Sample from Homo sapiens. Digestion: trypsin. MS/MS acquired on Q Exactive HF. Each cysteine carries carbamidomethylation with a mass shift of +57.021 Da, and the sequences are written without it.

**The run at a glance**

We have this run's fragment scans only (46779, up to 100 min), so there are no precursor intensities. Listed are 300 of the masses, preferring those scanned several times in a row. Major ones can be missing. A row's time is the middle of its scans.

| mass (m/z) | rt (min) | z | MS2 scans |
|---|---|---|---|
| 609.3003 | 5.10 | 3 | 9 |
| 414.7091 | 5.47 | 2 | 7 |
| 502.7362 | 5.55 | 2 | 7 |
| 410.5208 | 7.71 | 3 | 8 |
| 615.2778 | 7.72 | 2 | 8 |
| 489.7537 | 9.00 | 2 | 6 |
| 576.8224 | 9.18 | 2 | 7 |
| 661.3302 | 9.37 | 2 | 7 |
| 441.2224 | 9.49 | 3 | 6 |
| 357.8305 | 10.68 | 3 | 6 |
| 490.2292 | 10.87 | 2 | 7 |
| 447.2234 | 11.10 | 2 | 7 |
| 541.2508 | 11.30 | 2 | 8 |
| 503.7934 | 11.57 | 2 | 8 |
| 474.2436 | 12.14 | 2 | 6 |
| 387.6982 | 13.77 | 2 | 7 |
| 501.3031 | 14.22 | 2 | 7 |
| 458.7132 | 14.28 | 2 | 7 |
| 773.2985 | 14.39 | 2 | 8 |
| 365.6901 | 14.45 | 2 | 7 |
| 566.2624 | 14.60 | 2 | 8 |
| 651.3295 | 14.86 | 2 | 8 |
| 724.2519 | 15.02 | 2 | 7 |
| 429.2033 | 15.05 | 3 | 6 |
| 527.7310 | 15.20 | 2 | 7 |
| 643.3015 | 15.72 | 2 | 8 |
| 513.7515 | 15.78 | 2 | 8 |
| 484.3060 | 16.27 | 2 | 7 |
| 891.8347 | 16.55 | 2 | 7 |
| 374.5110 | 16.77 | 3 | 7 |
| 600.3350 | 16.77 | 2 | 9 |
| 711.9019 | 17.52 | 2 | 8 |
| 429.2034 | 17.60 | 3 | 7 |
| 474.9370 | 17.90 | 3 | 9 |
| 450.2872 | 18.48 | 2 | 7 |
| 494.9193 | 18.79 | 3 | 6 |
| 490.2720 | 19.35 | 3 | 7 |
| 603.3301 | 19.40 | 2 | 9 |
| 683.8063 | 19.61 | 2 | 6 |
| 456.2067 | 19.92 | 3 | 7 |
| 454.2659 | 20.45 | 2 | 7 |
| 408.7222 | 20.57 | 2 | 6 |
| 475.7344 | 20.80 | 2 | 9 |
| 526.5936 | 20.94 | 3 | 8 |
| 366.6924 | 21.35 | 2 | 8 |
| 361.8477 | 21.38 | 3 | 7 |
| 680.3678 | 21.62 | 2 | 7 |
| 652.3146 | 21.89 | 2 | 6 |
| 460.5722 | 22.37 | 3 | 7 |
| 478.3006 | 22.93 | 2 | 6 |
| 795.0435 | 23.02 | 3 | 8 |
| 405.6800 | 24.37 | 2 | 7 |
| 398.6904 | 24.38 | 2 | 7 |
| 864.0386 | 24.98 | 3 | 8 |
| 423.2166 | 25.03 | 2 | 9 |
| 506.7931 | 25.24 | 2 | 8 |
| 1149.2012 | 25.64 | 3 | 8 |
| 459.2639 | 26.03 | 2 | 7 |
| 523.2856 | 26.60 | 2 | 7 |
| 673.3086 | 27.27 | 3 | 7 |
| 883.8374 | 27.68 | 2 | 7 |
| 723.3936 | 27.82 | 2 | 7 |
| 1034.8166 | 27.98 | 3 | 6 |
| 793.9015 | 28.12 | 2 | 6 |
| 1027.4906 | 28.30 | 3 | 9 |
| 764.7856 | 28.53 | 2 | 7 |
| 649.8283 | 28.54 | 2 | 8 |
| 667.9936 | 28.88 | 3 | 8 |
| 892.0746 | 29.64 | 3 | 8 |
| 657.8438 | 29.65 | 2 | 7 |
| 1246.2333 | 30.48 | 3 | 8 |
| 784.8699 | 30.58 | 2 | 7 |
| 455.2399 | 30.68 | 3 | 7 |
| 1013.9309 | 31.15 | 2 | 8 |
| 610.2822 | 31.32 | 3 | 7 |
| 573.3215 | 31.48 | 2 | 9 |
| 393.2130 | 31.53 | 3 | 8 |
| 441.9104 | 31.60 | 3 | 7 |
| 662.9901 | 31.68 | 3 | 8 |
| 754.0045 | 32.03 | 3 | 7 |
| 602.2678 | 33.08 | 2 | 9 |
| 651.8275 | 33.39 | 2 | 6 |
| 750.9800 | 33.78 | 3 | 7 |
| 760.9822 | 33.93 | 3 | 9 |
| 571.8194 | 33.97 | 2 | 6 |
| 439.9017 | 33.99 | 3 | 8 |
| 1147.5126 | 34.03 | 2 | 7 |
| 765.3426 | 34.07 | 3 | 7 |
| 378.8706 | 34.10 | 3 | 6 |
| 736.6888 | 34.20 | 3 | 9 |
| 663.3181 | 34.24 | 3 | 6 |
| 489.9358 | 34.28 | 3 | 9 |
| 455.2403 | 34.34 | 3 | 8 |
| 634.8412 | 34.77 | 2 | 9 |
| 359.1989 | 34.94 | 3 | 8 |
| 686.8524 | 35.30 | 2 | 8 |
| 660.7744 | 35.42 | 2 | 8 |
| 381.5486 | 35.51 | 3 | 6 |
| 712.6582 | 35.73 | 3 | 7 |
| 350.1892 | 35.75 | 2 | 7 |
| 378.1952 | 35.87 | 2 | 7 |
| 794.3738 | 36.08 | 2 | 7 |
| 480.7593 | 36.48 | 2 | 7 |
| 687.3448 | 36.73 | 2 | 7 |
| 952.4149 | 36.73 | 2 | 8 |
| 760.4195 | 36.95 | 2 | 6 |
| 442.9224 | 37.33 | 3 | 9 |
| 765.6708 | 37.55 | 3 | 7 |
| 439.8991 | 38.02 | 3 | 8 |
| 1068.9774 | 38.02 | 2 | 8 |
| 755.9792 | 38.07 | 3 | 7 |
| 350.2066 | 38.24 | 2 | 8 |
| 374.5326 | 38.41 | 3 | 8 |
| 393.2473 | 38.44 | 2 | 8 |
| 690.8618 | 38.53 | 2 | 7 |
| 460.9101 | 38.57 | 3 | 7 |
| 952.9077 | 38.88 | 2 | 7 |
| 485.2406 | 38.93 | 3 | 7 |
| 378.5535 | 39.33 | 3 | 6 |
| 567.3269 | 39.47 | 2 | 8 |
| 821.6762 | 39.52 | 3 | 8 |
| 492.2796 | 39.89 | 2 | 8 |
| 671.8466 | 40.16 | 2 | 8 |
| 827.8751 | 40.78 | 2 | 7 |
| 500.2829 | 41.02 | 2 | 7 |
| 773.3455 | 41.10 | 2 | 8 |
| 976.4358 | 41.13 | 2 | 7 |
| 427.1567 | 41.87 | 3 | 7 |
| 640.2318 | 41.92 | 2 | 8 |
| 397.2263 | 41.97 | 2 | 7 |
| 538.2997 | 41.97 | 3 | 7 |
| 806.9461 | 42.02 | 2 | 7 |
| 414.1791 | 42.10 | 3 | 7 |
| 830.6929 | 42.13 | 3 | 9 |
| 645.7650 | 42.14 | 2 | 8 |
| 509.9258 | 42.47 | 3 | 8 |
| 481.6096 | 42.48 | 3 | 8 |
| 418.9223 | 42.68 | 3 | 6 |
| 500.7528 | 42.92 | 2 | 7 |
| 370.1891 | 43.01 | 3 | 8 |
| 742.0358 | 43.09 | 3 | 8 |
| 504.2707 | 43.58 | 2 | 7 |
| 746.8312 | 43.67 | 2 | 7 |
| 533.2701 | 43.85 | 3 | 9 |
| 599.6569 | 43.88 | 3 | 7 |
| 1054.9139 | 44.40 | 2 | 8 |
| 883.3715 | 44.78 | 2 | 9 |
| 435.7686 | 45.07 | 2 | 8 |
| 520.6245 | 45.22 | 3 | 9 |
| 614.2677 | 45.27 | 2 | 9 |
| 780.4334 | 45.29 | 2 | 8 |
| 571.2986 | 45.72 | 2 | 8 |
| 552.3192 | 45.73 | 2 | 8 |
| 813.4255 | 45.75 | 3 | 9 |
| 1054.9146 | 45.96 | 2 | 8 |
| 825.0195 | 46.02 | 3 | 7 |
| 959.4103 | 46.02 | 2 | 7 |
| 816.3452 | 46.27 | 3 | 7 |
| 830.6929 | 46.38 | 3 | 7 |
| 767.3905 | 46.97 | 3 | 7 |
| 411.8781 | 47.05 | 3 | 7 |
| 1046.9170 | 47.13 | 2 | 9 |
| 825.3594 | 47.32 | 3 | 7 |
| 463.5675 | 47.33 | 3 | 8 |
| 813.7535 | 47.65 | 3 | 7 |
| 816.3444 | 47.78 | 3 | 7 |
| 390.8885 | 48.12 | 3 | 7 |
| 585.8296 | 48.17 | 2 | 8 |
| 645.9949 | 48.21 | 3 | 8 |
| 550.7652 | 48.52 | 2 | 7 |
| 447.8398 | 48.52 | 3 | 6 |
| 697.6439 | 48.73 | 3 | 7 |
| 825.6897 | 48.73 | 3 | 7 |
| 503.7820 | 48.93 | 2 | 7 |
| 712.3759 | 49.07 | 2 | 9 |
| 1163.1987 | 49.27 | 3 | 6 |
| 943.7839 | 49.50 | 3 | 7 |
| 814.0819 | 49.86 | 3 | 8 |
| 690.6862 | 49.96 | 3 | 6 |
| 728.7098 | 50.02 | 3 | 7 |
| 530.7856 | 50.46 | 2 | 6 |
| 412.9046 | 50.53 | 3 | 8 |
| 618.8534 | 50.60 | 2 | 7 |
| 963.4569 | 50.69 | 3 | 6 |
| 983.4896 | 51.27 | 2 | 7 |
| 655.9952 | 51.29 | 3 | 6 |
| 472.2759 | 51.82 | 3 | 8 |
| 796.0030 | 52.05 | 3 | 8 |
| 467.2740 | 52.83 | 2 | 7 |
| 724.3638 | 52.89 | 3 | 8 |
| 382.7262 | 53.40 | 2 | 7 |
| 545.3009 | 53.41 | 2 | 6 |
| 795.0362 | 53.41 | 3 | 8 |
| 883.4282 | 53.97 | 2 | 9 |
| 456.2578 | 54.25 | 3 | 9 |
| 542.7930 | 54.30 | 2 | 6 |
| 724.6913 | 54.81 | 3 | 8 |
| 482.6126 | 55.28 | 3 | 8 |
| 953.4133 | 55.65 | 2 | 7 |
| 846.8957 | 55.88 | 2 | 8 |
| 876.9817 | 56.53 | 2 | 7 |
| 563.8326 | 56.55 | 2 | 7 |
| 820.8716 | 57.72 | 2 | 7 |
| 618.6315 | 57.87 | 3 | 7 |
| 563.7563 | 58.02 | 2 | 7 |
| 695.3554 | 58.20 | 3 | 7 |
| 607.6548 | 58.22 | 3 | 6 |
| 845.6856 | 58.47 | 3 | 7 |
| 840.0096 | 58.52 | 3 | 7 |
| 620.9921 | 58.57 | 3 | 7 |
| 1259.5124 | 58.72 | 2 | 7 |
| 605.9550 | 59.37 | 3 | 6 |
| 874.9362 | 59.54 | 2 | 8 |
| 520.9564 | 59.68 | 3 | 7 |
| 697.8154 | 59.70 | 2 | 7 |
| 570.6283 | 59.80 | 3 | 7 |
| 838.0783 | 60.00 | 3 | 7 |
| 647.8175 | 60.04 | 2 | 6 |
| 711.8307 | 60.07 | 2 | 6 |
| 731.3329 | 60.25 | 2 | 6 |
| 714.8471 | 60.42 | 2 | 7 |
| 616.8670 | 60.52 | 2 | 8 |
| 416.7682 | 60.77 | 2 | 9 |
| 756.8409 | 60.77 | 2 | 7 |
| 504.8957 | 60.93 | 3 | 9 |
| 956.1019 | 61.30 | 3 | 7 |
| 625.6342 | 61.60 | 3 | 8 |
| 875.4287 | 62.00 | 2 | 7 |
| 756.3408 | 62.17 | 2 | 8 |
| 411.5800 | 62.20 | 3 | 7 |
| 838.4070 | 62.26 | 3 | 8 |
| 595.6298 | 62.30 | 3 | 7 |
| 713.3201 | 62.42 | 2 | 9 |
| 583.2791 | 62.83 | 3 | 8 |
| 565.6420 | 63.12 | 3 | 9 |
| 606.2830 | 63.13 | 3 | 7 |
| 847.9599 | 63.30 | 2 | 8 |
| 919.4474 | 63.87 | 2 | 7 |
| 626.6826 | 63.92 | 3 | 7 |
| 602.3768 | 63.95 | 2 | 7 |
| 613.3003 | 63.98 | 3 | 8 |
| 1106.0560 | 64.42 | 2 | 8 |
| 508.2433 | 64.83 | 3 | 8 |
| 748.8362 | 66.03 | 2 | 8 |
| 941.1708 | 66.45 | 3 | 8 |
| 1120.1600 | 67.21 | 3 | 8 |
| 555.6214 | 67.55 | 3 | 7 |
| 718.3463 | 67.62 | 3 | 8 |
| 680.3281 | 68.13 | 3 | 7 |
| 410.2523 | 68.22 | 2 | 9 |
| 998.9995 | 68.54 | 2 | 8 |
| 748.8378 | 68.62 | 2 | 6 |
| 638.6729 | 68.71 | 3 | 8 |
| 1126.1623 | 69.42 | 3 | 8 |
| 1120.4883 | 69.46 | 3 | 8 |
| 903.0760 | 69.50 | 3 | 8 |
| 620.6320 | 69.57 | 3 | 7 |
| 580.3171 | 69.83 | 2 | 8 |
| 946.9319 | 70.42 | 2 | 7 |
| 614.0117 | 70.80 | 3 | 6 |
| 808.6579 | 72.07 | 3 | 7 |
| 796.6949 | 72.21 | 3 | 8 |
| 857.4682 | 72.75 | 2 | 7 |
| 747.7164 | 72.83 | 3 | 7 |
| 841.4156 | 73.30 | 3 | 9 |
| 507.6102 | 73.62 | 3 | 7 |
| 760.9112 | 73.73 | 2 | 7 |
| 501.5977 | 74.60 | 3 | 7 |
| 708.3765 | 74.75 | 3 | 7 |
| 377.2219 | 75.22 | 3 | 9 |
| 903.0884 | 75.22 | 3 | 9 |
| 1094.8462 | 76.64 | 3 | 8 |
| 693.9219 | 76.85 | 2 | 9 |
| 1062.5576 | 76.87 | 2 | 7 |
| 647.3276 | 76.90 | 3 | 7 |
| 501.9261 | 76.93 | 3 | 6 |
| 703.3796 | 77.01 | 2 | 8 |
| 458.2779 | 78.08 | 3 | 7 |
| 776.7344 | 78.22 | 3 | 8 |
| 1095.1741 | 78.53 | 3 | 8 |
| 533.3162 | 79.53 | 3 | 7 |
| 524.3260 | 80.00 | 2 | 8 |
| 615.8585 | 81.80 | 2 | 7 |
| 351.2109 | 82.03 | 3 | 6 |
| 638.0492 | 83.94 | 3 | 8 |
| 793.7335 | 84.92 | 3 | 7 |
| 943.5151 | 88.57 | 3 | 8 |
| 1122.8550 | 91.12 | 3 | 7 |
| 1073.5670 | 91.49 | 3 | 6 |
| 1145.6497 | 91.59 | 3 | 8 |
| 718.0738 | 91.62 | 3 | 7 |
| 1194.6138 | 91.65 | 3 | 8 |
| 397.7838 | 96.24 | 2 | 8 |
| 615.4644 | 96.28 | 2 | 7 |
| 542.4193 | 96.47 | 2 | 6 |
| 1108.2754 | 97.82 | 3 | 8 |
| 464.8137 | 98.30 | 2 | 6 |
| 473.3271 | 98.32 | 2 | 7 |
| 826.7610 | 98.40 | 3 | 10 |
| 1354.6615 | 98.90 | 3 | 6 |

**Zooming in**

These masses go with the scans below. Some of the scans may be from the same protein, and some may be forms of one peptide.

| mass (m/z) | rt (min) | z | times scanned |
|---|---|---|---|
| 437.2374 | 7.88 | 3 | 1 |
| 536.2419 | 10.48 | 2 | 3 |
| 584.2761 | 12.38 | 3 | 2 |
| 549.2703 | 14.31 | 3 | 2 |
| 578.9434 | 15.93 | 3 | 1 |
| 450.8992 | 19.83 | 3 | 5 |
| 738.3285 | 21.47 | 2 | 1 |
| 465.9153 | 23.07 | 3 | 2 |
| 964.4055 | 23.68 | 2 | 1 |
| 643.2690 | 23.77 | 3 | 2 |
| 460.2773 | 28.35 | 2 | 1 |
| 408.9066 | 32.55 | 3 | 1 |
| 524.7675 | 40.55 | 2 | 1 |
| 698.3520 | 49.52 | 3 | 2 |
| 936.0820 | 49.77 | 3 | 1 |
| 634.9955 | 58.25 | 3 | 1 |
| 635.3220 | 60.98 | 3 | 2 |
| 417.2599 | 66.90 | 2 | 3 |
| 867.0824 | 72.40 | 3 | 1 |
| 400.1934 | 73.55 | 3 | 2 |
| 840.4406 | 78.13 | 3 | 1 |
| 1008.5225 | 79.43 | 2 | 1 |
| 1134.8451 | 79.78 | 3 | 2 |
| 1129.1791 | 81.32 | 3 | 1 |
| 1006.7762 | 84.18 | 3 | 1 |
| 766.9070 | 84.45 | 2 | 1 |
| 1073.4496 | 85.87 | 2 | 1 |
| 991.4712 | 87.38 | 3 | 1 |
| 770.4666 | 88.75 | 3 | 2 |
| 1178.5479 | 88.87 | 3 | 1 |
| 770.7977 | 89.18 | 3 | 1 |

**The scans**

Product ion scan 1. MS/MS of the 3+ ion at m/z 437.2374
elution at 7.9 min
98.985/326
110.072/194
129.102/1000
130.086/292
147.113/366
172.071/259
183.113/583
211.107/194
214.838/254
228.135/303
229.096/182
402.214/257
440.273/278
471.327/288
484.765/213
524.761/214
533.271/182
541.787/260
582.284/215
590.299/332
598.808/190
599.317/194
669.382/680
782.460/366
Peak assignments: 110.072: immonium H, 129.102: y1-H2O, 130.086: y1-NH3, 147.113: y1, 172.071: internal-NG, 211.107: b2-NH3, 228.135: b2, 440.273: y3, 484.765: y8²⁺, 533.271: y9-NH3²⁺, 541.787: y9²⁺, 590.299: y10-NH3²⁺, 598.808: y10²⁺, 669.382: y5, 782.460: y6
Proposed peptide: LNNGEITQHRK
P(correct): 99%
Alternatives: none
From: C4b-binding protein alpha chain (C4BPA, P04003)

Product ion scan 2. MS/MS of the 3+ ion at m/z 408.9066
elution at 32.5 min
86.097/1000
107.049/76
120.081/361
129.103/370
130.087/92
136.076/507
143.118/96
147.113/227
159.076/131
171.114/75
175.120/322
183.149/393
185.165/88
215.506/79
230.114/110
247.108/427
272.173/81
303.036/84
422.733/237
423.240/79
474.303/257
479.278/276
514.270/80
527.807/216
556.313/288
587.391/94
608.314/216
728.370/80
Peak assignments: 86.097: immonium L/I, 143.118: a2, 171.114: b2, 175.120: y1, 422.733: y7²⁺, 479.278: y8²⁺, 527.807: y9²⁺, 556.313: y10²⁺, 728.370: y6-NH3
Proposed peptide: LGPLVEQ[Deamidated]GRVR
P(correct): 95%
Alternatives: none
From: Apolipoprotein E (APOE, P02649)

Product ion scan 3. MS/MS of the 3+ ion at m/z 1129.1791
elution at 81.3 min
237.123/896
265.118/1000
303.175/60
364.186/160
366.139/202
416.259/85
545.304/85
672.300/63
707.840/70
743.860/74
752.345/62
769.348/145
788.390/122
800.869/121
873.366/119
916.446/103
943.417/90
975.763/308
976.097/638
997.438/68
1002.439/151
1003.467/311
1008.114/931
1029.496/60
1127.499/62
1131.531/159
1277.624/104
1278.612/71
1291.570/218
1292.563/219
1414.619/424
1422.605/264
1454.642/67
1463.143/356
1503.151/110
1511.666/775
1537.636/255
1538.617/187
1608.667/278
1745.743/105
Peak assignments: 237.123: a2, 265.118: b2, 303.175: y2, 364.186: b3, 416.259: y3, 545.304: y4, 672.300: internal-PPFSQD, 788.390: y6, 873.366: y14²⁺, 916.446: y7, 997.438: y16²⁺, 1003.467: y8, 1008.114: y25³⁺, 1127.499: y18²⁺, 1131.531: y9, 1291.570: y10, 1292.563: y21²⁺, 1414.619: y23²⁺, 1422.605: y11, 1454.642: y24-NH3²⁺, 1463.143: y24²⁺, 1503.151: y25-NH3²⁺, 1511.666: y25²⁺, 1537.636: y12, 1608.667: y13, 1745.743: y14
Proposed peptide: TYVPPPFSQDLFTFHADMCQSQNEELQR
P(correct): 99%
Alternatives: none
From: Afamin (AFM, P43652)

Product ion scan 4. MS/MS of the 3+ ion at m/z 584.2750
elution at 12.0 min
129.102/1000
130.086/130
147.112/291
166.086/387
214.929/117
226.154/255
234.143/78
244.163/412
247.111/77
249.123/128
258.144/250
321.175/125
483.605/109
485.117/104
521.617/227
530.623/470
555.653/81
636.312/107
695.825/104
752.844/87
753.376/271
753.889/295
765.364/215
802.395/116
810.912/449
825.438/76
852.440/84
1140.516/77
Peak assignments: 129.102: y1-H2O, 130.086: y1-NH3, 147.112: y1, 234.143: y2, 247.111: b2, 321.175: y3, 636.312: y6, 695.825: y12²⁺, 752.844: y13²⁺, 765.364: y7, 1140.516: y10
Proposed peptide: VM[Oxidation]NHICSKQ[Deamidated]DSISSK
P(correct): 98%
Alternatives: none
From: Afamin (AFM, P43652)

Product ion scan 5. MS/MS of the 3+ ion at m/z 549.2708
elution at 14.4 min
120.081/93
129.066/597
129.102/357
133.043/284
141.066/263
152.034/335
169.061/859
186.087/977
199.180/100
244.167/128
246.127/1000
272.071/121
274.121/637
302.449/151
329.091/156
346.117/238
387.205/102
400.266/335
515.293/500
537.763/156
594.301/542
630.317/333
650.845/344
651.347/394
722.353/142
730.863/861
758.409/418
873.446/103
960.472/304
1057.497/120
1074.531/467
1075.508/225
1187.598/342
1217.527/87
Peak assignments: 129.102: y1-H2O, 133.043: immonium C(cam), 169.061: b2-NH3, 186.087: b2, 244.167: y2, 246.127: internal-CI-CO, 274.121: internal-CI, 329.091: b3-NH3, 346.117: b3, 387.205: internal-CII, 400.266: y3, 515.293: y4, 537.763: y9²⁺, 594.301: y10²⁺, 630.317: y5, 650.845: y11²⁺, 651.347: y11²⁺ M+1, 722.353: y12-NH3²⁺, 730.863: y12²⁺, 758.409: y6, 873.446: y7, 960.472: y8, 1057.497: y9-NH3, 1074.531: y9, 1187.598: y10
Proposed peptide: GQCIINSN[Deamidated]KDDRPK
P(correct): 99%
Alternatives: none
From: Afamin (AFM, P43652)

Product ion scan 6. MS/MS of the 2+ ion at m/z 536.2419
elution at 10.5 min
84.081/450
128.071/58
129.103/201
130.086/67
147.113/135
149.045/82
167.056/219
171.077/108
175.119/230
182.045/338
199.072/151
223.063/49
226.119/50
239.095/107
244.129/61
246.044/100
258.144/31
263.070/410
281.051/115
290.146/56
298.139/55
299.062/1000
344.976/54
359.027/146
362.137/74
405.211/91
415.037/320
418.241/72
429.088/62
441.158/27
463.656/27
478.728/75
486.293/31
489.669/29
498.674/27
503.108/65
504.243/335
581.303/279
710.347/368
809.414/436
Peak assignments: 84.081: immonium K-NH3, 175.119: y1, 199.072: b2-CH4SO, 263.070: b2, 290.146: y2, 298.139: b3-CH4SO, 362.137: b3, 405.211: y6²⁺, 418.241: y3, 478.728: y7²⁺, 504.243: prec-CH4SO²⁺, 581.303: y4, 710.347: y5, 809.414: y6
Proposed peptide: DM[Oxidation]VEYKDR
P(correct): 99%
Alternatives: none
From: Afamin (AFM, P43652)

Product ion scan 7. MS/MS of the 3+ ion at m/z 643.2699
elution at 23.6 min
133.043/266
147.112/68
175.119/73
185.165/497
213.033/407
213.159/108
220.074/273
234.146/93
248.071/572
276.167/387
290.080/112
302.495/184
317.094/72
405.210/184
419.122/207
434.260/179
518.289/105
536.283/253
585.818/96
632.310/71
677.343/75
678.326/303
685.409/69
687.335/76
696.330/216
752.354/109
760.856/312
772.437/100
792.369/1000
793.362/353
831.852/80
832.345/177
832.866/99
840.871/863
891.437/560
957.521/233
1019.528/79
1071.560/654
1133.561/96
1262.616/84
Peak assignments: 133.043: immonium C(cam), 175.119: y1, 220.074: a2, 248.071: b2, 276.167: y2, 290.080: internal-CE, 405.210: y3, 419.122: internal-CEE, 518.289: y4, 678.326: y5, 687.335: y11-H2O²⁺, 696.330: y11²⁺, 760.856: y12²⁺, 792.369: y6, 840.871: y13²⁺, 891.437: y7, 1019.528: y8, 1262.616: y10
Proposed peptide: SCCEEQ[Deamidated]NKVNCLQ[Deamidated]TR
P(correct): 75%
Alternatives: SCCEEQN[Deamidated]KVNCLQ[Deamidated]TR (prob. 25%)
The site of the modification is ambiguous.
From: Afamin (AFM, P43652)

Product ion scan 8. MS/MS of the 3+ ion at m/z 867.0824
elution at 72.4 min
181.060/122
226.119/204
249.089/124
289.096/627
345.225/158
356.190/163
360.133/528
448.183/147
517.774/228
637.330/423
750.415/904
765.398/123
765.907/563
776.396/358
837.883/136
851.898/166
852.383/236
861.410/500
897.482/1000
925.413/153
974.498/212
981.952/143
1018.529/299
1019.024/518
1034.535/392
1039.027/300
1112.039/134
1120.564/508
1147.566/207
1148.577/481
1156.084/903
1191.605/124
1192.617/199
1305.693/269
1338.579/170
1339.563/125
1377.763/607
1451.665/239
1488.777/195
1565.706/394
Peak assignments: 289.096: b2, 345.225: y3, 360.133: b3, 517.774: y8²⁺, 637.330: y5, 750.415: y6, 851.898: b14²⁺, 861.410: prec-NH3³⁺, 897.482: y7, 925.413: b15²⁺, 974.498: y16²⁺, 981.952: b16²⁺, 1034.535: y8, 1039.027: y17²⁺, 1112.039: y18-NH3²⁺, 1120.564: y18²⁺, 1147.566: y19-NH3²⁺, 1148.577: y9, 1156.084: y19²⁺, 1338.579: b11, 1451.665: b12, 1565.706: b13
Proposed peptide: CQAYESNRESLLNHFLYEVAR
P(correct): 99%
Alternatives: none
From: Afamin (AFM, P43652)

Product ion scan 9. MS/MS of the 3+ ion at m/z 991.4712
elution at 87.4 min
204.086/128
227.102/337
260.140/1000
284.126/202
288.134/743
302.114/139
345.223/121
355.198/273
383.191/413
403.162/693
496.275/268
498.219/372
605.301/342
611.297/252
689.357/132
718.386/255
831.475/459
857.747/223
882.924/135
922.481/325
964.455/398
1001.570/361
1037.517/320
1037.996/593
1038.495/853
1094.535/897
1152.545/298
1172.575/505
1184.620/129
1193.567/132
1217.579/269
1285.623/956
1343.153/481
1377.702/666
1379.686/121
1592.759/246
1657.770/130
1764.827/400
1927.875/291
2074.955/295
Peak assignments: 227.102: internal-PE, 260.140: a2, 284.126: internal-PEG, 288.134: b2, 302.114: internal-WD, 345.223: y3, 383.191: internal-PEGV, 403.162: b3, 496.275: internal-PEGVI, 689.357: y11²⁺, 882.924: y15²⁺, 922.481: y7, 964.455: y16²⁺, 1037.517: y8, 1037.996: y17²⁺, 1038.495: y17²⁺ M+1, 1094.535: y18²⁺, 1152.545: y9, 1172.575: y20²⁺, 1285.623: y22²⁺, 1343.153: y23²⁺, 1377.702: y11, 1592.759: y13, 1764.827: y15, 1927.875: y16, 2074.955: y17
Proposed peptide: TWDPEGVIFYGDTNPKDDWFMLGLR
P(correct): 99%
Alternatives: none
From: Sex hormone-binding globulin (SHBG, P04278)

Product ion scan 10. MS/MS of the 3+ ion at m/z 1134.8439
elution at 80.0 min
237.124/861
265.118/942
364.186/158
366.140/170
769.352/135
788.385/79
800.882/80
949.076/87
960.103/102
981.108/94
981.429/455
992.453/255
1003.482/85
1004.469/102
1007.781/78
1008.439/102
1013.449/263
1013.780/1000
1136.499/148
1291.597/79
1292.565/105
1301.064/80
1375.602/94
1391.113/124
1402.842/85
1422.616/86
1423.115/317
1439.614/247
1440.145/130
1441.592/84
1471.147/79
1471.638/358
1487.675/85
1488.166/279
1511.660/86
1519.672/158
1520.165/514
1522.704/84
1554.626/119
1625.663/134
Peak assignments: 237.124: a2, 265.118: b2, 364.186: b3, 788.385: y6, 1003.482: y8, 1013.780: y25³⁺, 1292.565: y10, 1301.064: y21²⁺, 1391.113: y23-CH4SO²⁺, 1423.115: y23²⁺, 1439.614: y11, 1471.638: y24²⁺, 1488.166: y25-CH4SO²⁺, 1511.660: y25-NH3²⁺, 1520.165: y25²⁺, 1554.626: y12, 1625.663: y13
Proposed peptide: TYVPPPFSQDLFTFHADM[Oxidation]CQ[Deamidated]SQNEELQR
P(correct): 50%
Alternatives: TYVPPPFSQDLFTFHADM[Oxidation]CQSQ[Deamidated]NEELQR (prob. 30%)
The site of the modification is ambiguous.
From: Afamin (AFM, P43652), if the peptide is right

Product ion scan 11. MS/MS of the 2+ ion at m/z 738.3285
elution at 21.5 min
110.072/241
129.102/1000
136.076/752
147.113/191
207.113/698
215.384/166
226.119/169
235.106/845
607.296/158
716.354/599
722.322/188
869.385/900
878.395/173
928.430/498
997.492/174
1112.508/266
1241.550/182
Peak assignments: 129.102: y1-H2O, 136.076: immonium Y, 147.113: y1, 207.113: a2, 235.106: b2, 607.296: y5, 722.322: y6, 869.385: y7, 997.492: y8, 1112.508: y9, 1241.550: y10
Proposed peptide: YAEDKFN[Deamidated]ETTEK
P(correct): 98%
Alternatives: none
From: Afamin (AFM, P43652)

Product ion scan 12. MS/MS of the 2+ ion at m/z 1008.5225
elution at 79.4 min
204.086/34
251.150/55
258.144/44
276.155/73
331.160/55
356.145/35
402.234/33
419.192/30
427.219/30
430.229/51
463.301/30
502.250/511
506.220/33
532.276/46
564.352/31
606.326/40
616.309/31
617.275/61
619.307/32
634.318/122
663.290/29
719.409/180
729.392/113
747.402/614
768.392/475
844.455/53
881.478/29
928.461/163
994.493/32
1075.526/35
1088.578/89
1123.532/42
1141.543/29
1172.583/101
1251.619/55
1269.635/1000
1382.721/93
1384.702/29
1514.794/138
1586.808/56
Peak assignments: 258.144: y2-H2O, 276.155: y2, 331.160: b3, 356.145: internal-PEE, 402.234: a4, 419.192: internal-DVGF, 427.219: internal-PTLD, 430.229: b4, 502.250: y4, 606.326: a6, 616.309: b6-H2O, 617.275: y5, 634.318: b6, 719.409: a7, 729.392: b7-H2O, 747.402: b7, 844.455: b8, 928.461: y8, 1075.526: y9, 1088.578: b10, 1172.583: y10, 1251.619: y11-H2O, 1269.635: y11, 1382.721: y12, 1514.794: b14, 1586.808: y14
Proposed peptide: KSDVGFLPPFPTLDPEEK
P(correct): 99%
Alternatives: none
From: Afamin (AFM, P43652)

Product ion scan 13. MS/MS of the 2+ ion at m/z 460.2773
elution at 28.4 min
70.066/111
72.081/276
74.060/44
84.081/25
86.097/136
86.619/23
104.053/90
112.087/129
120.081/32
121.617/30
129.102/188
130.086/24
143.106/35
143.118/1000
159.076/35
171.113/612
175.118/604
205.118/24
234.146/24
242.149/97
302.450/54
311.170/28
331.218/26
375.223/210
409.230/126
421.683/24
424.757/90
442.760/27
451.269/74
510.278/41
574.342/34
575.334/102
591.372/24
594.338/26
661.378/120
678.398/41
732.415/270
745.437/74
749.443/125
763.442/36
Peak assignments: 72.081: immonium V, 86.097: immonium L/I, 112.087: immonium R-NH3, 120.081: immonium F, 143.118: a2, 159.076: internal-AS, 171.113: b2, 175.118: y1, 242.149: b3, 311.170: b4-H2O, 331.218: y2, 375.223: y6²⁺, 424.757: y7²⁺, 451.269: prec-H2O²⁺, 574.342: y4-NH3, 591.372: y4, 661.378: y5-NH3, 678.398: y5, 732.415: y6-NH3, 745.437: b7, 749.443: y6
Proposed peptide: AVASFLRR
P(correct): 99%
Alternatives: none
From: Carboxypeptidase B2 (CPB2, Q96IY4)

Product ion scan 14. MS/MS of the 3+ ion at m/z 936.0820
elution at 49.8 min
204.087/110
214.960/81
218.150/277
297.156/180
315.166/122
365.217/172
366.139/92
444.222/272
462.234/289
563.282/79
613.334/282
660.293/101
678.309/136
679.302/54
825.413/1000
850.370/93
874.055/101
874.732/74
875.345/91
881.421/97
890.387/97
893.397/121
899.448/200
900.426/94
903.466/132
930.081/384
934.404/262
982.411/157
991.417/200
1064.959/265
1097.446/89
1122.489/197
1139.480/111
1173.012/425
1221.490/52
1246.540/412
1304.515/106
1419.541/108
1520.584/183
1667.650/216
Peak assignments: 218.150: y2, 297.156: b3-H2O, 315.166: b3, 365.217: y3, 444.222: b4-H2O, 462.234: b4, 563.282: b5, 613.334: y5, 660.293: b6-H2O, 678.309: b6, 825.413: y7, 850.370: y14²⁺, 874.055: y22³⁺, 930.081: prec-H2O³⁺, 982.411: b17-H2O²⁺, 991.417: b17²⁺, 1064.959: y18²⁺, 1097.446: b19²⁺, 1122.489: y19²⁺, 1173.012: y20²⁺, 1246.540: y21²⁺
Proposed peptide: EGKFTDSENVCQERDADPDTFFAK
P(correct): 90%
Alternatives: none
From: Afamin (AFM, P43652)

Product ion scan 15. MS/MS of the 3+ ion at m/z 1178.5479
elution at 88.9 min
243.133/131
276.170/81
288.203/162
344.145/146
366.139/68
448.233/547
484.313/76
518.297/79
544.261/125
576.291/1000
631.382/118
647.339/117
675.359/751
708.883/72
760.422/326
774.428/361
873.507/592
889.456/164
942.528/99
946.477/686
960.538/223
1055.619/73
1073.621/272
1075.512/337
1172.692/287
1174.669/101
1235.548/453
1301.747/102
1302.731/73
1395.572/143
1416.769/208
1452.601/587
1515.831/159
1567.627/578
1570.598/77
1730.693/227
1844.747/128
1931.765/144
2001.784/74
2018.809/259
Peak assignments: 243.133: b2, 276.170: internal-FK, 288.203: y2, 344.145: internal-VED, 448.233: y3, 484.313: internal-KELI, 518.297: b4, 576.291: y4, 647.339: b5, 675.359: y5, 708.883: b12²⁺, 760.422: b6, 774.428: y6, 873.507: b7, 889.456: y7, 942.528: b8-H2O, 946.477: y8, 960.538: b8, 1055.619: b9-H2O, 1073.621: b9, 1075.512: y9, 1172.692: b10, 1235.548: y10, 1395.572: y11, 1416.769: b12, 1452.601: y12, 1515.831: b13, 1567.627: y13, 1730.693: y14, 1844.747: y15, 1931.765: y16, 2001.784: y17-NH3, 2018.809: y17
Proposed peptide: IEFKELISLVEDVSSNYDGCCEGDVVQCIR
P(correct): 99%
Alternatives: none
From: Afamin (AFM, P43652)

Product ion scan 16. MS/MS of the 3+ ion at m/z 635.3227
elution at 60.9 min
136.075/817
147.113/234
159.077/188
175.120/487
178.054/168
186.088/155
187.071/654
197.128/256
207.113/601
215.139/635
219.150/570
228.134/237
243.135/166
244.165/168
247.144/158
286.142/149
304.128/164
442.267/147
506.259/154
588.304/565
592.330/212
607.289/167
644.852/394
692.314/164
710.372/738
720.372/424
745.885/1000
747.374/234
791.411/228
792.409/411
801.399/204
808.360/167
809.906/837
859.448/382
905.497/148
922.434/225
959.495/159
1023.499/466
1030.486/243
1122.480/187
Peak assignments: 159.077: a2, 175.120: y1, 187.071: b2, 215.139: internal-EL-CO, 228.134: internal-VQ, 243.135: internal-EL, 286.142: b3, 588.304: y10²⁺, 644.852: y11²⁺, 710.372: y12²⁺, 745.885: y13²⁺, 801.399: y14-NH3²⁺, 809.906: y14²⁺, 859.448: y15²⁺
Proposed peptide: GEVQAMLGQ[Deamidated]STEELRVR
P(correct): 80%
Alternatives: none
From: Apolipoprotein E (APOE, P02649), if the peptide is right

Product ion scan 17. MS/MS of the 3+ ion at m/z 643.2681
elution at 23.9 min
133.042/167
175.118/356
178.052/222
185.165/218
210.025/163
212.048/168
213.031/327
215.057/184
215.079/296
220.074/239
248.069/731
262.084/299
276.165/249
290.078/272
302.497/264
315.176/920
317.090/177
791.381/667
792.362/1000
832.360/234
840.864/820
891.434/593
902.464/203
Peak assignments: 133.042: immonium C(cam), 175.118: y1, 220.074: a2, 248.069: b2, 262.084: internal-CE-CO, 276.165: y2, 290.078: internal-CE, 792.362: y6, 832.360: y13-NH3²⁺, 840.864: y13²⁺, 891.434: y7
Proposed peptide: SCCEEQ[Deamidated]NKVNCLQ[Deamidated]TR
P(correct): 35%
Alternatives: SCCEEQN[Deamidated]KVNCLQ[Deamidated]TR (prob. 25%); SCCEEQ[Deamidated]NKVN[Deamidated]CLQTR (prob. 10%); SCCEEQN[Deamidated]KVN[Deamidated]CLQTR (prob. 10%)
The site of the modification is ambiguous.
From: Afamin (AFM, P43652)

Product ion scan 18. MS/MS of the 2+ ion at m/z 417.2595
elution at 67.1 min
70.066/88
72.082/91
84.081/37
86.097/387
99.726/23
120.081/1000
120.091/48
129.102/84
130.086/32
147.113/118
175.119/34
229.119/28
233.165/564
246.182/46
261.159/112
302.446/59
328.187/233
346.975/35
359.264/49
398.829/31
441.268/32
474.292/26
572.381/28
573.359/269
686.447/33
Peak assignments: 72.082: immonium V, 84.081: immonium K-NH3, 86.097: immonium L/I, 120.081: immonium F, 129.102: y1-H2O, 130.086: y1-NH3, 147.113: y1, 229.119: internal-N[Deamidated]L, 233.165: a2, 246.182: y2, 261.159: b2, 328.187: internal-LVN[Deamidated], 359.264: y3, 441.268: internal-LVN[Deamidated]L, 474.292: y4, 573.359: y5, 686.447: y6
Proposed peptide: FLVN[Deamidated]LVK
P(correct): 99%
Alternatives: none
From: Afamin (AFM, P43652)

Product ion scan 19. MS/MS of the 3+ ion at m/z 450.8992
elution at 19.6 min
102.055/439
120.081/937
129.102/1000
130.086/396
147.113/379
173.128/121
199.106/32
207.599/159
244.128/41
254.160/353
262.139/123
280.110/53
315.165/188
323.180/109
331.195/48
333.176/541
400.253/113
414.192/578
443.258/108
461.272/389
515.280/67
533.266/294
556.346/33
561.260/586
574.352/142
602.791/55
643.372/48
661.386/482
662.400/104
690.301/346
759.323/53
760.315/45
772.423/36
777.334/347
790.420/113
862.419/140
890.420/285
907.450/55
Peak assignments: 102.055: immonium E, 120.081: immonium F, 129.102: y1-H2O, 130.086: y1-NH3, 147.113: y1, 207.599: b3²⁺, 244.128: y2-H2O, 254.160: b2, 262.139: y2, 315.165: y3-H2O, 331.195: y6²⁺, 333.176: y3, 400.253: internal-SLKA, 414.192: b3, 443.258: y4-H2O, 461.272: y4, 533.266: a4, 556.346: y5-H2O, 561.260: b4, 574.352: y5, 602.791: b10²⁺, 643.372: y6-H2O, 661.386: y6, 690.301: b5, 759.323: b6-H2O, 760.315: b6-NH3, 772.423: y7-H2O, 777.334: b6, 790.420: y7, 862.419: a7, 890.420: b7
Proposed peptide: RPCFESLKADK
P(correct): 99%
Alternatives: none
From: Afamin (AFM, P43652)

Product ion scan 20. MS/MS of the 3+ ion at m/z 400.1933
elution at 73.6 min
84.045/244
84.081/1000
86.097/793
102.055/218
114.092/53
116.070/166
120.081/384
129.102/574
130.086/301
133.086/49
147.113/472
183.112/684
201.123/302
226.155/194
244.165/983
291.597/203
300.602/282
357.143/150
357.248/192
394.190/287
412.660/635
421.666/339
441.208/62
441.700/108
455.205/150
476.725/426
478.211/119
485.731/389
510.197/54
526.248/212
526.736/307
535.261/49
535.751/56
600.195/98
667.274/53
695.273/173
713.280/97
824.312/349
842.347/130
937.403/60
Peak assignments: no ion series assigned
Proposed peptide: unassigned

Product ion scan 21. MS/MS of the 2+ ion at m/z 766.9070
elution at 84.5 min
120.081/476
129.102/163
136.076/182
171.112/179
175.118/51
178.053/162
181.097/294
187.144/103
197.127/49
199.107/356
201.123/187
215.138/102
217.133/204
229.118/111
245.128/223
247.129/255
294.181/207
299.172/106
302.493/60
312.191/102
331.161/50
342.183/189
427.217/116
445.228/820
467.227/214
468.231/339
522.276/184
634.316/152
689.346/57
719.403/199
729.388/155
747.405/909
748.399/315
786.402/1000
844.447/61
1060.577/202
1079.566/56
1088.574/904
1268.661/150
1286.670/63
Compared with scan 12, the neutral mass is about 483.23 Da lighter. The peaks in common include scan 12's b3, b6, b7, b8 and b10. Shifted by that mass: that scan's y8 to 445.228 (y4 here), y10 to 689.346 (y6 here), y11 to 786.402 (y7 here).
Peak assignments: 120.081: immonium F, 187.144: internal-TL-CO, 197.127: internal-TL-H2O, 199.107: b2-NH3, 215.138: internal-TL, 217.133: internal-PF-CO, 229.118: y2-H2O, 245.128: internal-PF, 247.129: y2, 294.181: internal-PTL-H2O, 312.191: internal-PTL, 331.161: b3, 342.183: internal-PPF, 427.217: y4-H2O, 445.228: y4, 634.316: b6, 689.346: y6, 719.403: a7, 729.388: b7-H2O, 747.405: b7, 786.402: y7, 844.447: b8, 1060.577: a10, 1088.574: b10, 1268.661: b12-H2O, 1286.670: b12
Proposed peptide: KSDVGFLPPFPTLD
P(correct): 90%
Alternatives: none
From: Afamin (AFM, P43652)

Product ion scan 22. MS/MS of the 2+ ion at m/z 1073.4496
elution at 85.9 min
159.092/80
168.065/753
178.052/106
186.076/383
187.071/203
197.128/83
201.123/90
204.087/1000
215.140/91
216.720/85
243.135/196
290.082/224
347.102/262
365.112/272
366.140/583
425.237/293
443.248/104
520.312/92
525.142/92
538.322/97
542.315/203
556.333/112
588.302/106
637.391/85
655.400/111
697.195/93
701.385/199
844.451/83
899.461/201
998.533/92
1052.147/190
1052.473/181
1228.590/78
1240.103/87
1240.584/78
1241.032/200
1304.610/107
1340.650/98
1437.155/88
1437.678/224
Peak assignments: 187.071: y2-H2O, 215.140: a2, 243.135: b2, 347.102: y3-H2O, 365.112: y3, 425.237: b4-H2O, 443.248: b4, 525.142: y4, 538.322: b5-H2O, 556.333: b5, 637.391: b6-H2O, 655.400: b6, 697.195: y6, 899.461: b8, 998.533: b9
Proposed peptide: ELISLVEDVSSNYDGCCEG
P(correct): 99%
Alternatives: none
From: Afamin (AFM, P43652)

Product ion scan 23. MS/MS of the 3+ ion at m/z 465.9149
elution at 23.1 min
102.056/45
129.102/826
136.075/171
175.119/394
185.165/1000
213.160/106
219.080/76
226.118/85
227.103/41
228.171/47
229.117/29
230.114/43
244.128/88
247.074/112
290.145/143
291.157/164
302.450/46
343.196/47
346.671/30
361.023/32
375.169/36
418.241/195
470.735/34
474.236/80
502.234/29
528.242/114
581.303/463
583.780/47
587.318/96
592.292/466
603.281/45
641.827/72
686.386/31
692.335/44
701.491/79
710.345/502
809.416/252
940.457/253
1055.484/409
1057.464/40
Compared with scan 6, this peptide measures about 324.25 Da heavier. The peaks in common include scan 6's y1, y2, y3, y4, y5 and y6. Shifted by that mass: scan 6's b2 to 587.318 (b5 here), b3 to 686.386 (b6 here).
Peak assignments: 102.056: immonium E, 136.075: immonium Y, 175.119: y1, 185.165: a2, 213.160: b2, 219.080: internal-DM-CO, 228.171: internal-VK, 229.117: internal-VE, 244.128: internal-KD, 247.074: internal-DM, 290.145: y2, 291.157: y4²⁺, 343.196: internal-VKD, 346.671: y5-H2O²⁺, 375.169: internal-KDM, 418.241: y3, 470.735: y7²⁺, 474.236: internal-VKDM, 528.242: y8²⁺, 581.303: y4, 583.780: y9-NH3²⁺, 587.318: b5, 592.292: y9²⁺, 641.827: y10²⁺, 686.386: b6, 692.335: y5-H2O, 710.345: y5, 809.416: y6, 940.457: y7, 1055.484: y8
Proposed peptide: LVKDMVEYKDR
P(correct): 99%
Alternatives: none
From: Afamin (AFM, P43652)

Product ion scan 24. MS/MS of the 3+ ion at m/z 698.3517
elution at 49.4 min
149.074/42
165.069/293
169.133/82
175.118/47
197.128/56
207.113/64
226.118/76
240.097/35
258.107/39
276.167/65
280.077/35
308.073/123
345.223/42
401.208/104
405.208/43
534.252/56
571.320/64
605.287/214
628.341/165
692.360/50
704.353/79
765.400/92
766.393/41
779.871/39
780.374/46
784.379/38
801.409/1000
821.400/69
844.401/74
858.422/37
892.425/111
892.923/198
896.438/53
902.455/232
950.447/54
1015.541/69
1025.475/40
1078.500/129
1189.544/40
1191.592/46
Peak assignments: 169.133: internal-PV-CO, 175.118: y1, 197.128: internal-PV, 207.113: a2, 240.097: internal-EQ-H2O, 258.107: internal-EQ, 276.167: y2, 401.208: y7²⁺, 405.208: y3, 534.252: y4, 605.287: y5, 692.360: b6, 704.353: y6, 784.379: y7-NH3, 801.409: y7, 821.400: b7, 902.455: y8, 950.447: b8, 1015.541: y9, 1078.500: b9, 1191.592: b10
Proposed peptide: AYKSELEEQLTPVAEETR
P(correct): 99%
Alternatives: none
From: Apolipoprotein E (APOE, P02649)

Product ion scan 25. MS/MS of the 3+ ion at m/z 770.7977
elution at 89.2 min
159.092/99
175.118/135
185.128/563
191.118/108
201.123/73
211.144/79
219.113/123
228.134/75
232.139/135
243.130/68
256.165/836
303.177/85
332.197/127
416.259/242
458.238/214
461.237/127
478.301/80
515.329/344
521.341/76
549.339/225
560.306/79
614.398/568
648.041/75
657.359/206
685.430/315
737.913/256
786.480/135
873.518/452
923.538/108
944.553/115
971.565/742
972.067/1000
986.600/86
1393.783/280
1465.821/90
Peak assignments: 159.092: immonium W, 175.118: y1, 185.128: b2, 232.139: y2, 256.165: b3, 458.238: y4, 478.301: internal-PPLGL, 549.339: internal-PPLGLA, 657.359: y6, 971.565: y18²⁺, 972.067: y18²⁺ M+1, 1393.783: y12
Proposed peptide: ALALPPLGLAPLLNLWAKPQ[Deamidated]GR
P(correct): 90%
Alternatives: none
From: Sex hormone-binding globulin (SHBG, P04278)

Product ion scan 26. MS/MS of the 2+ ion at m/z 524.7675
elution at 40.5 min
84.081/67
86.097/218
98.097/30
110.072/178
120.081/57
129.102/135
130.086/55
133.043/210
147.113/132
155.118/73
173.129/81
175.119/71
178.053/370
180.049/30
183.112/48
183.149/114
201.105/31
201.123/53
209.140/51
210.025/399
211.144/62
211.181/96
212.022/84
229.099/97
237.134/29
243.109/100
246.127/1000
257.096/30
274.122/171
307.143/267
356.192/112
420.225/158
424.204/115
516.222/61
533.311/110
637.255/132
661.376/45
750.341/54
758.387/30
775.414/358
Peak assignments: 84.081: immonium K-NH3, 86.097: immonium L/I, 129.102: y1-H2O, 130.086: y1-NH3, 133.043: a1, 147.113: y1, 243.109: internal-NQ, 246.127: a2, 274.122: b2, 307.143: y2, 356.192: internal-INQ, 420.225: y3, 516.222: b4, 533.311: y4, 661.376: y5, 758.387: y6-NH3, 775.414: y6
Proposed peptide: CINQLLCK
P(correct): 99%
Alternatives: none
From: Selenoprotein P (SELENOP, P49908)

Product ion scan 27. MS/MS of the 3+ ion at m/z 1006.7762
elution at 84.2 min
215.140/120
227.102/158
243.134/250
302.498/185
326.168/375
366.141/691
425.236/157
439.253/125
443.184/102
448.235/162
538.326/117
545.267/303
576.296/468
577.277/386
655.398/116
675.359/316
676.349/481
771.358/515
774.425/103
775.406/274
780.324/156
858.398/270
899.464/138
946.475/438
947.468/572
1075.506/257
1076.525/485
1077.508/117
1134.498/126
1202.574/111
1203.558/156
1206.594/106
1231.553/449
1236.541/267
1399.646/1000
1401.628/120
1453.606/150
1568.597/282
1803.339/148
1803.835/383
Peak assignments: 215.140: a2, 243.134: b2, 425.236: b4-H2O, 448.235: y3, 538.326: b5-H2O, 577.277: y4, 655.398: b6, 676.349: y5, 775.406: y6, 899.464: b8, 947.468: y8, 1076.525: y9, 1236.541: y10, 1453.606: y12, 1568.597: y13
Proposed peptide: ELISLVEDVSSNYDGCCEGDVVQ[Deamidated]CIR with an M+1 precursor
P(correct): 75%
Alternatives: ELISLVEDVSSN[Deamidated]YDGCCEGDVVQ[Deamidated]CIR (prob. 10%)
Deamidation and a 13C precursor both add about 1 Da.
From: Afamin (AFM, P43652)

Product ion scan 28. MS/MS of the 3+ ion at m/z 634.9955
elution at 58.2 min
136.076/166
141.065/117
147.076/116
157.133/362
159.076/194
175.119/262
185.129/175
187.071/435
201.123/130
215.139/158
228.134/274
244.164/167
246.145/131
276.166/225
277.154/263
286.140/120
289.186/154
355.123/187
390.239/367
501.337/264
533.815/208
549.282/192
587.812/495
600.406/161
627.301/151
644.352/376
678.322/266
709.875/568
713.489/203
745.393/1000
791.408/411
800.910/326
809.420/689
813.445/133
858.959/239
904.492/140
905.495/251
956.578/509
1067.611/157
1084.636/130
Peak assignments: 159.076: a2, 175.119: y1, 187.071: b2, 228.134: internal-VQ, 286.140: b3, 587.812: y10²⁺, 644.352: y11²⁺, 709.875: y12²⁺, 745.393: y13²⁺, 800.910: y14-NH3²⁺, 809.420: y14²⁺, 858.959: y15²⁺
Proposed peptide: GEVQAMLGQSTEELRVR
P(correct): 90%
Alternatives: none
From: Apolipoprotein E (APOE, P02649)
Probably co-isolated: ALQDQLVLVAAK (2+, m/z 634.88): 185.129: b2, 289.186: y3, 501.337: y5, 600.406: y6, 713.489: y7, 956.578: y9, 1084.636: y10

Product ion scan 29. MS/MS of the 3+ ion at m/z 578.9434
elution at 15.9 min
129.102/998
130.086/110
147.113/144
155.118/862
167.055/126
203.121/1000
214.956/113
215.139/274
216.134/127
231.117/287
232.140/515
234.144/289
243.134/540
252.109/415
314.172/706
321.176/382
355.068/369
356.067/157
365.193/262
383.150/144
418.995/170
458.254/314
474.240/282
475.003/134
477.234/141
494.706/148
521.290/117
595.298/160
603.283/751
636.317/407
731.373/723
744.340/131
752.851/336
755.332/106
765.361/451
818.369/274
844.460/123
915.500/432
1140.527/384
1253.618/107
Relative to scan 4, this peptide measures about 15.99 Da lighter. Shared peaks include that scan's y1, y2, y3, y6, y7, y10 and y13²⁺. Moved by the same mass: that scan's b2 to 231.117.
Peak assignments: 129.102: y1-H2O, 130.086: y1-NH3, 147.113: y1, 203.121: a2, 216.134: y2-H2O, 231.117: b2, 234.144: y2, 321.176: y3, 365.193: internal-NHI, 383.150: internal-MNH, 521.290: y5, 595.298: b5, 636.317: y6, 744.340: y13-NH3²⁺, 752.851: y13²⁺, 755.332: b6, 765.361: y7, 818.369: y14²⁺, 1140.527: y10, 1253.618: y11
Proposed peptide: VMNHICSKQ[Deamidated]DSISSK
P(correct): 99%
Alternatives: none
From: Afamin (AFM, P43652)

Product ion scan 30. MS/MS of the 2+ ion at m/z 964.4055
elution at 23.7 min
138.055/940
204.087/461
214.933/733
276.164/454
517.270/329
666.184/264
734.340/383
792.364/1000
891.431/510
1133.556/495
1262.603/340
Peak assignments: 276.164: y2, 666.184: b5, 792.364: y6, 891.431: y7, 1133.556: y9, 1262.603: y10
Proposed peptide: SCCEEQ[Deamidated]NKVNCLQ[Deamidated]TR
P(correct): 65%
Alternatives: SCCEEQ[Deamidated]NKVN[Deamidated]CLQTR (prob. 15%)
The site of the modification is ambiguous.
From: Afamin (AFM, P43652), if the peptide is right

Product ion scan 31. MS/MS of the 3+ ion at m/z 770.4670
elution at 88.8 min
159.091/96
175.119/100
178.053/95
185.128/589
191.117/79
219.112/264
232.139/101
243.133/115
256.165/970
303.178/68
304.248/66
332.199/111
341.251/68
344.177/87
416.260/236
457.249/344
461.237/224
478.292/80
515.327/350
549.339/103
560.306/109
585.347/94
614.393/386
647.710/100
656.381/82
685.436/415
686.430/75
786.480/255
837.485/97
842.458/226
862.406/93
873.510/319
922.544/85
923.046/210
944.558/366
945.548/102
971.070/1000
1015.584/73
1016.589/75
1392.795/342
Compared with scan 25, this peptide measures about 0.99 Da lighter. Shared peaks include that scan's b2, b3, y1 and y2. Moved by the same mass, divided by the ion's charge: that scan's y4 to 457.249, y6 to 656.381, y12 to 1392.795, y18²⁺ to 971.070.
Peak assignments: 159.091: immonium W, 175.119: y1, 185.128: b2, 232.139: y2, 256.165: b3, 457.249: y4, 549.339: internal-PPLGLA, 585.347: y5, 656.381: y6, 842.458: y7, 922.544: y17²⁺, 971.070: y18²⁺, 1392.795: y12
Proposed peptide: ALALPPLGLAPLLNLWAKPQGR
P(correct): 99%
Alternatives: none
From: Sex hormone-binding globulin (SHBG, P04278)

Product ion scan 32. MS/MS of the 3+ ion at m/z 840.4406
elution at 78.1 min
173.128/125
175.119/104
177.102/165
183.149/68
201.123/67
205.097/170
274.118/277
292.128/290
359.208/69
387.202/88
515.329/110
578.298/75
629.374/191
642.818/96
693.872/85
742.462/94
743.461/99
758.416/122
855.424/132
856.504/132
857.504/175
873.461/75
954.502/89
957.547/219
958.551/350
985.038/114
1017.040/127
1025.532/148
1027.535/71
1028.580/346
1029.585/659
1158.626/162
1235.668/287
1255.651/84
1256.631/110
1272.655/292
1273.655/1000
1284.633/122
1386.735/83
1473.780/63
Peak assignments: 177.102: b2-H2O, 578.298: b12²⁺, 642.818: b13²⁺, 855.424: y7, 873.461: b9, 954.502: y8, 1025.532: y9, 1027.535: b11, 1235.668: y11, 1256.631: a13, 1284.633: b13
Proposed peptide: PPAVHLSNGPGQEPIAVMTFDLTK
P(correct): 90%
Alternatives: none
From: Sex hormone-binding globulin (SHBG, P04278)

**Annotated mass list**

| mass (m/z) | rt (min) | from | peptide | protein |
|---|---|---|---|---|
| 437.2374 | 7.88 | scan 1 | LNNGEITQHRK | C4BPA |
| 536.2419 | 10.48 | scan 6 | DM[Oxidation]VEYKDR | AFM |
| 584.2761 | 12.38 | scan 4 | VM[Oxidation]NHICSKQ[Deamidated]DSISSK | AFM |
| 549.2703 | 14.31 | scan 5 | GQCIINSN[Deamidated]KDDRPK | AFM |
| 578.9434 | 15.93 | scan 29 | VMNHICSKQ[Deamidated]DSISSK | AFM |
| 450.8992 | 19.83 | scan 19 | RPCFESLKADK | AFM |
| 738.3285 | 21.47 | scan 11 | YAEDKFN[Deamidated]ETTEK | AFM |
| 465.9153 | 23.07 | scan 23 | LVKDMVEYKDR | AFM |
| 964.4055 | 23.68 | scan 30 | SCCEEQ[Deamidated]NKVNCLQ[Deamidated]TR (uncertain) | AFM, if the peptide is right |
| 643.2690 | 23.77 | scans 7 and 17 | SCCEEQ[Deamidated]NKVNCLQ[Deamidated]TR (site uncertain) | AFM |
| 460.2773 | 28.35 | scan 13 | AVASFLRR | CPB2 |
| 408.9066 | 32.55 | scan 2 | LGPLVEQ[Deamidated]GRVR | APOE |
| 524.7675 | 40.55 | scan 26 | CINQLLCK | SELENOP |
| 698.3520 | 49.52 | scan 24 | AYKSELEEQLTPVAEETR | APOE |
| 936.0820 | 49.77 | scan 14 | EGKFTDSENVCQERDADPDTFFAK | AFM |
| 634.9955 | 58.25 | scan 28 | GEVQAMLGQSTEELRVR | APOE |
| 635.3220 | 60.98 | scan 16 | GEVQAMLGQ[Deamidated]STEELRVR (uncertain) | APOE, if the peptide is right |
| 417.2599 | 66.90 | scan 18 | FLVN[Deamidated]LVK | AFM |
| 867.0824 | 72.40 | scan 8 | CQAYESNRESLLNHFLYEVAR | AFM |
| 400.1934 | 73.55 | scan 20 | unknown | - |
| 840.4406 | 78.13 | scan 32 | PPAVHLSNGPGQEPIAVMTFDLTK | SHBG |
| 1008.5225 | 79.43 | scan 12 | KSDVGFLPPFPTLDPEEK | AFM |
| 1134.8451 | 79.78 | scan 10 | TYVPPPFSQDLFTFHADM[Oxidation]CQ[Deamidated]SQNEELQR (only a guess) | AFM, if the peptide is right |
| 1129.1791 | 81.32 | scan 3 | TYVPPPFSQDLFTFHADMCQSQNEELQR | AFM |
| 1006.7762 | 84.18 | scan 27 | ELISLVEDVSSNYDGCCEGDVVQ[Deamidated]CIR with an M+1 precursor (uncertain) | AFM |
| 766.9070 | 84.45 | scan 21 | KSDVGFLPPFPTLD | AFM |
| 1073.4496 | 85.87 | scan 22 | ELISLVEDVSSNYDGCCEG | AFM |
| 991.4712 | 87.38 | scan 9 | TWDPEGVIFYGDTNPKDDWFMLGLR | SHBG |
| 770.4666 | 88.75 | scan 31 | ALALPPLGLAPLLNLWAKPQGR | SHBG |
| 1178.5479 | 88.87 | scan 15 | IEFKELISLVEDVSSNYDGCCEGDVVQCIR | AFM |
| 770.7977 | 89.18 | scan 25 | ALALPPLGLAPLLNLWAKPQ[Deamidated]GR | SHBG |

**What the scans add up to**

- Scans 2, 24 and 28: 3 peptides of Apolipoprotein E (APOE, P02649). These scans cover residues 91-108, 138-154 and 199-209 of its 317 residues. Scan 16 may belong here too.
- Scans 3, 4, 5, 6, 7, 8, 11, 12, 14, 15, 17, 18, 19, 21, 22, 23, 27 and 29: 16 peptides of Afamin (AFM, P43652). These scans cover residues 66-76, 130-168, 191-205, 250-279, 284-298, 311-324, 330-353, 396-407, 507-545 and 550-556 of its 599 residues. Scans 10 and 30 may belong here too.
- Scans 9, 25, 31 and 32: 3 peptides of Sex hormone-binding globulin (SHBG, P04278). These scans cover residues 42-65, 77-101 and 325-346 of its 402 residues.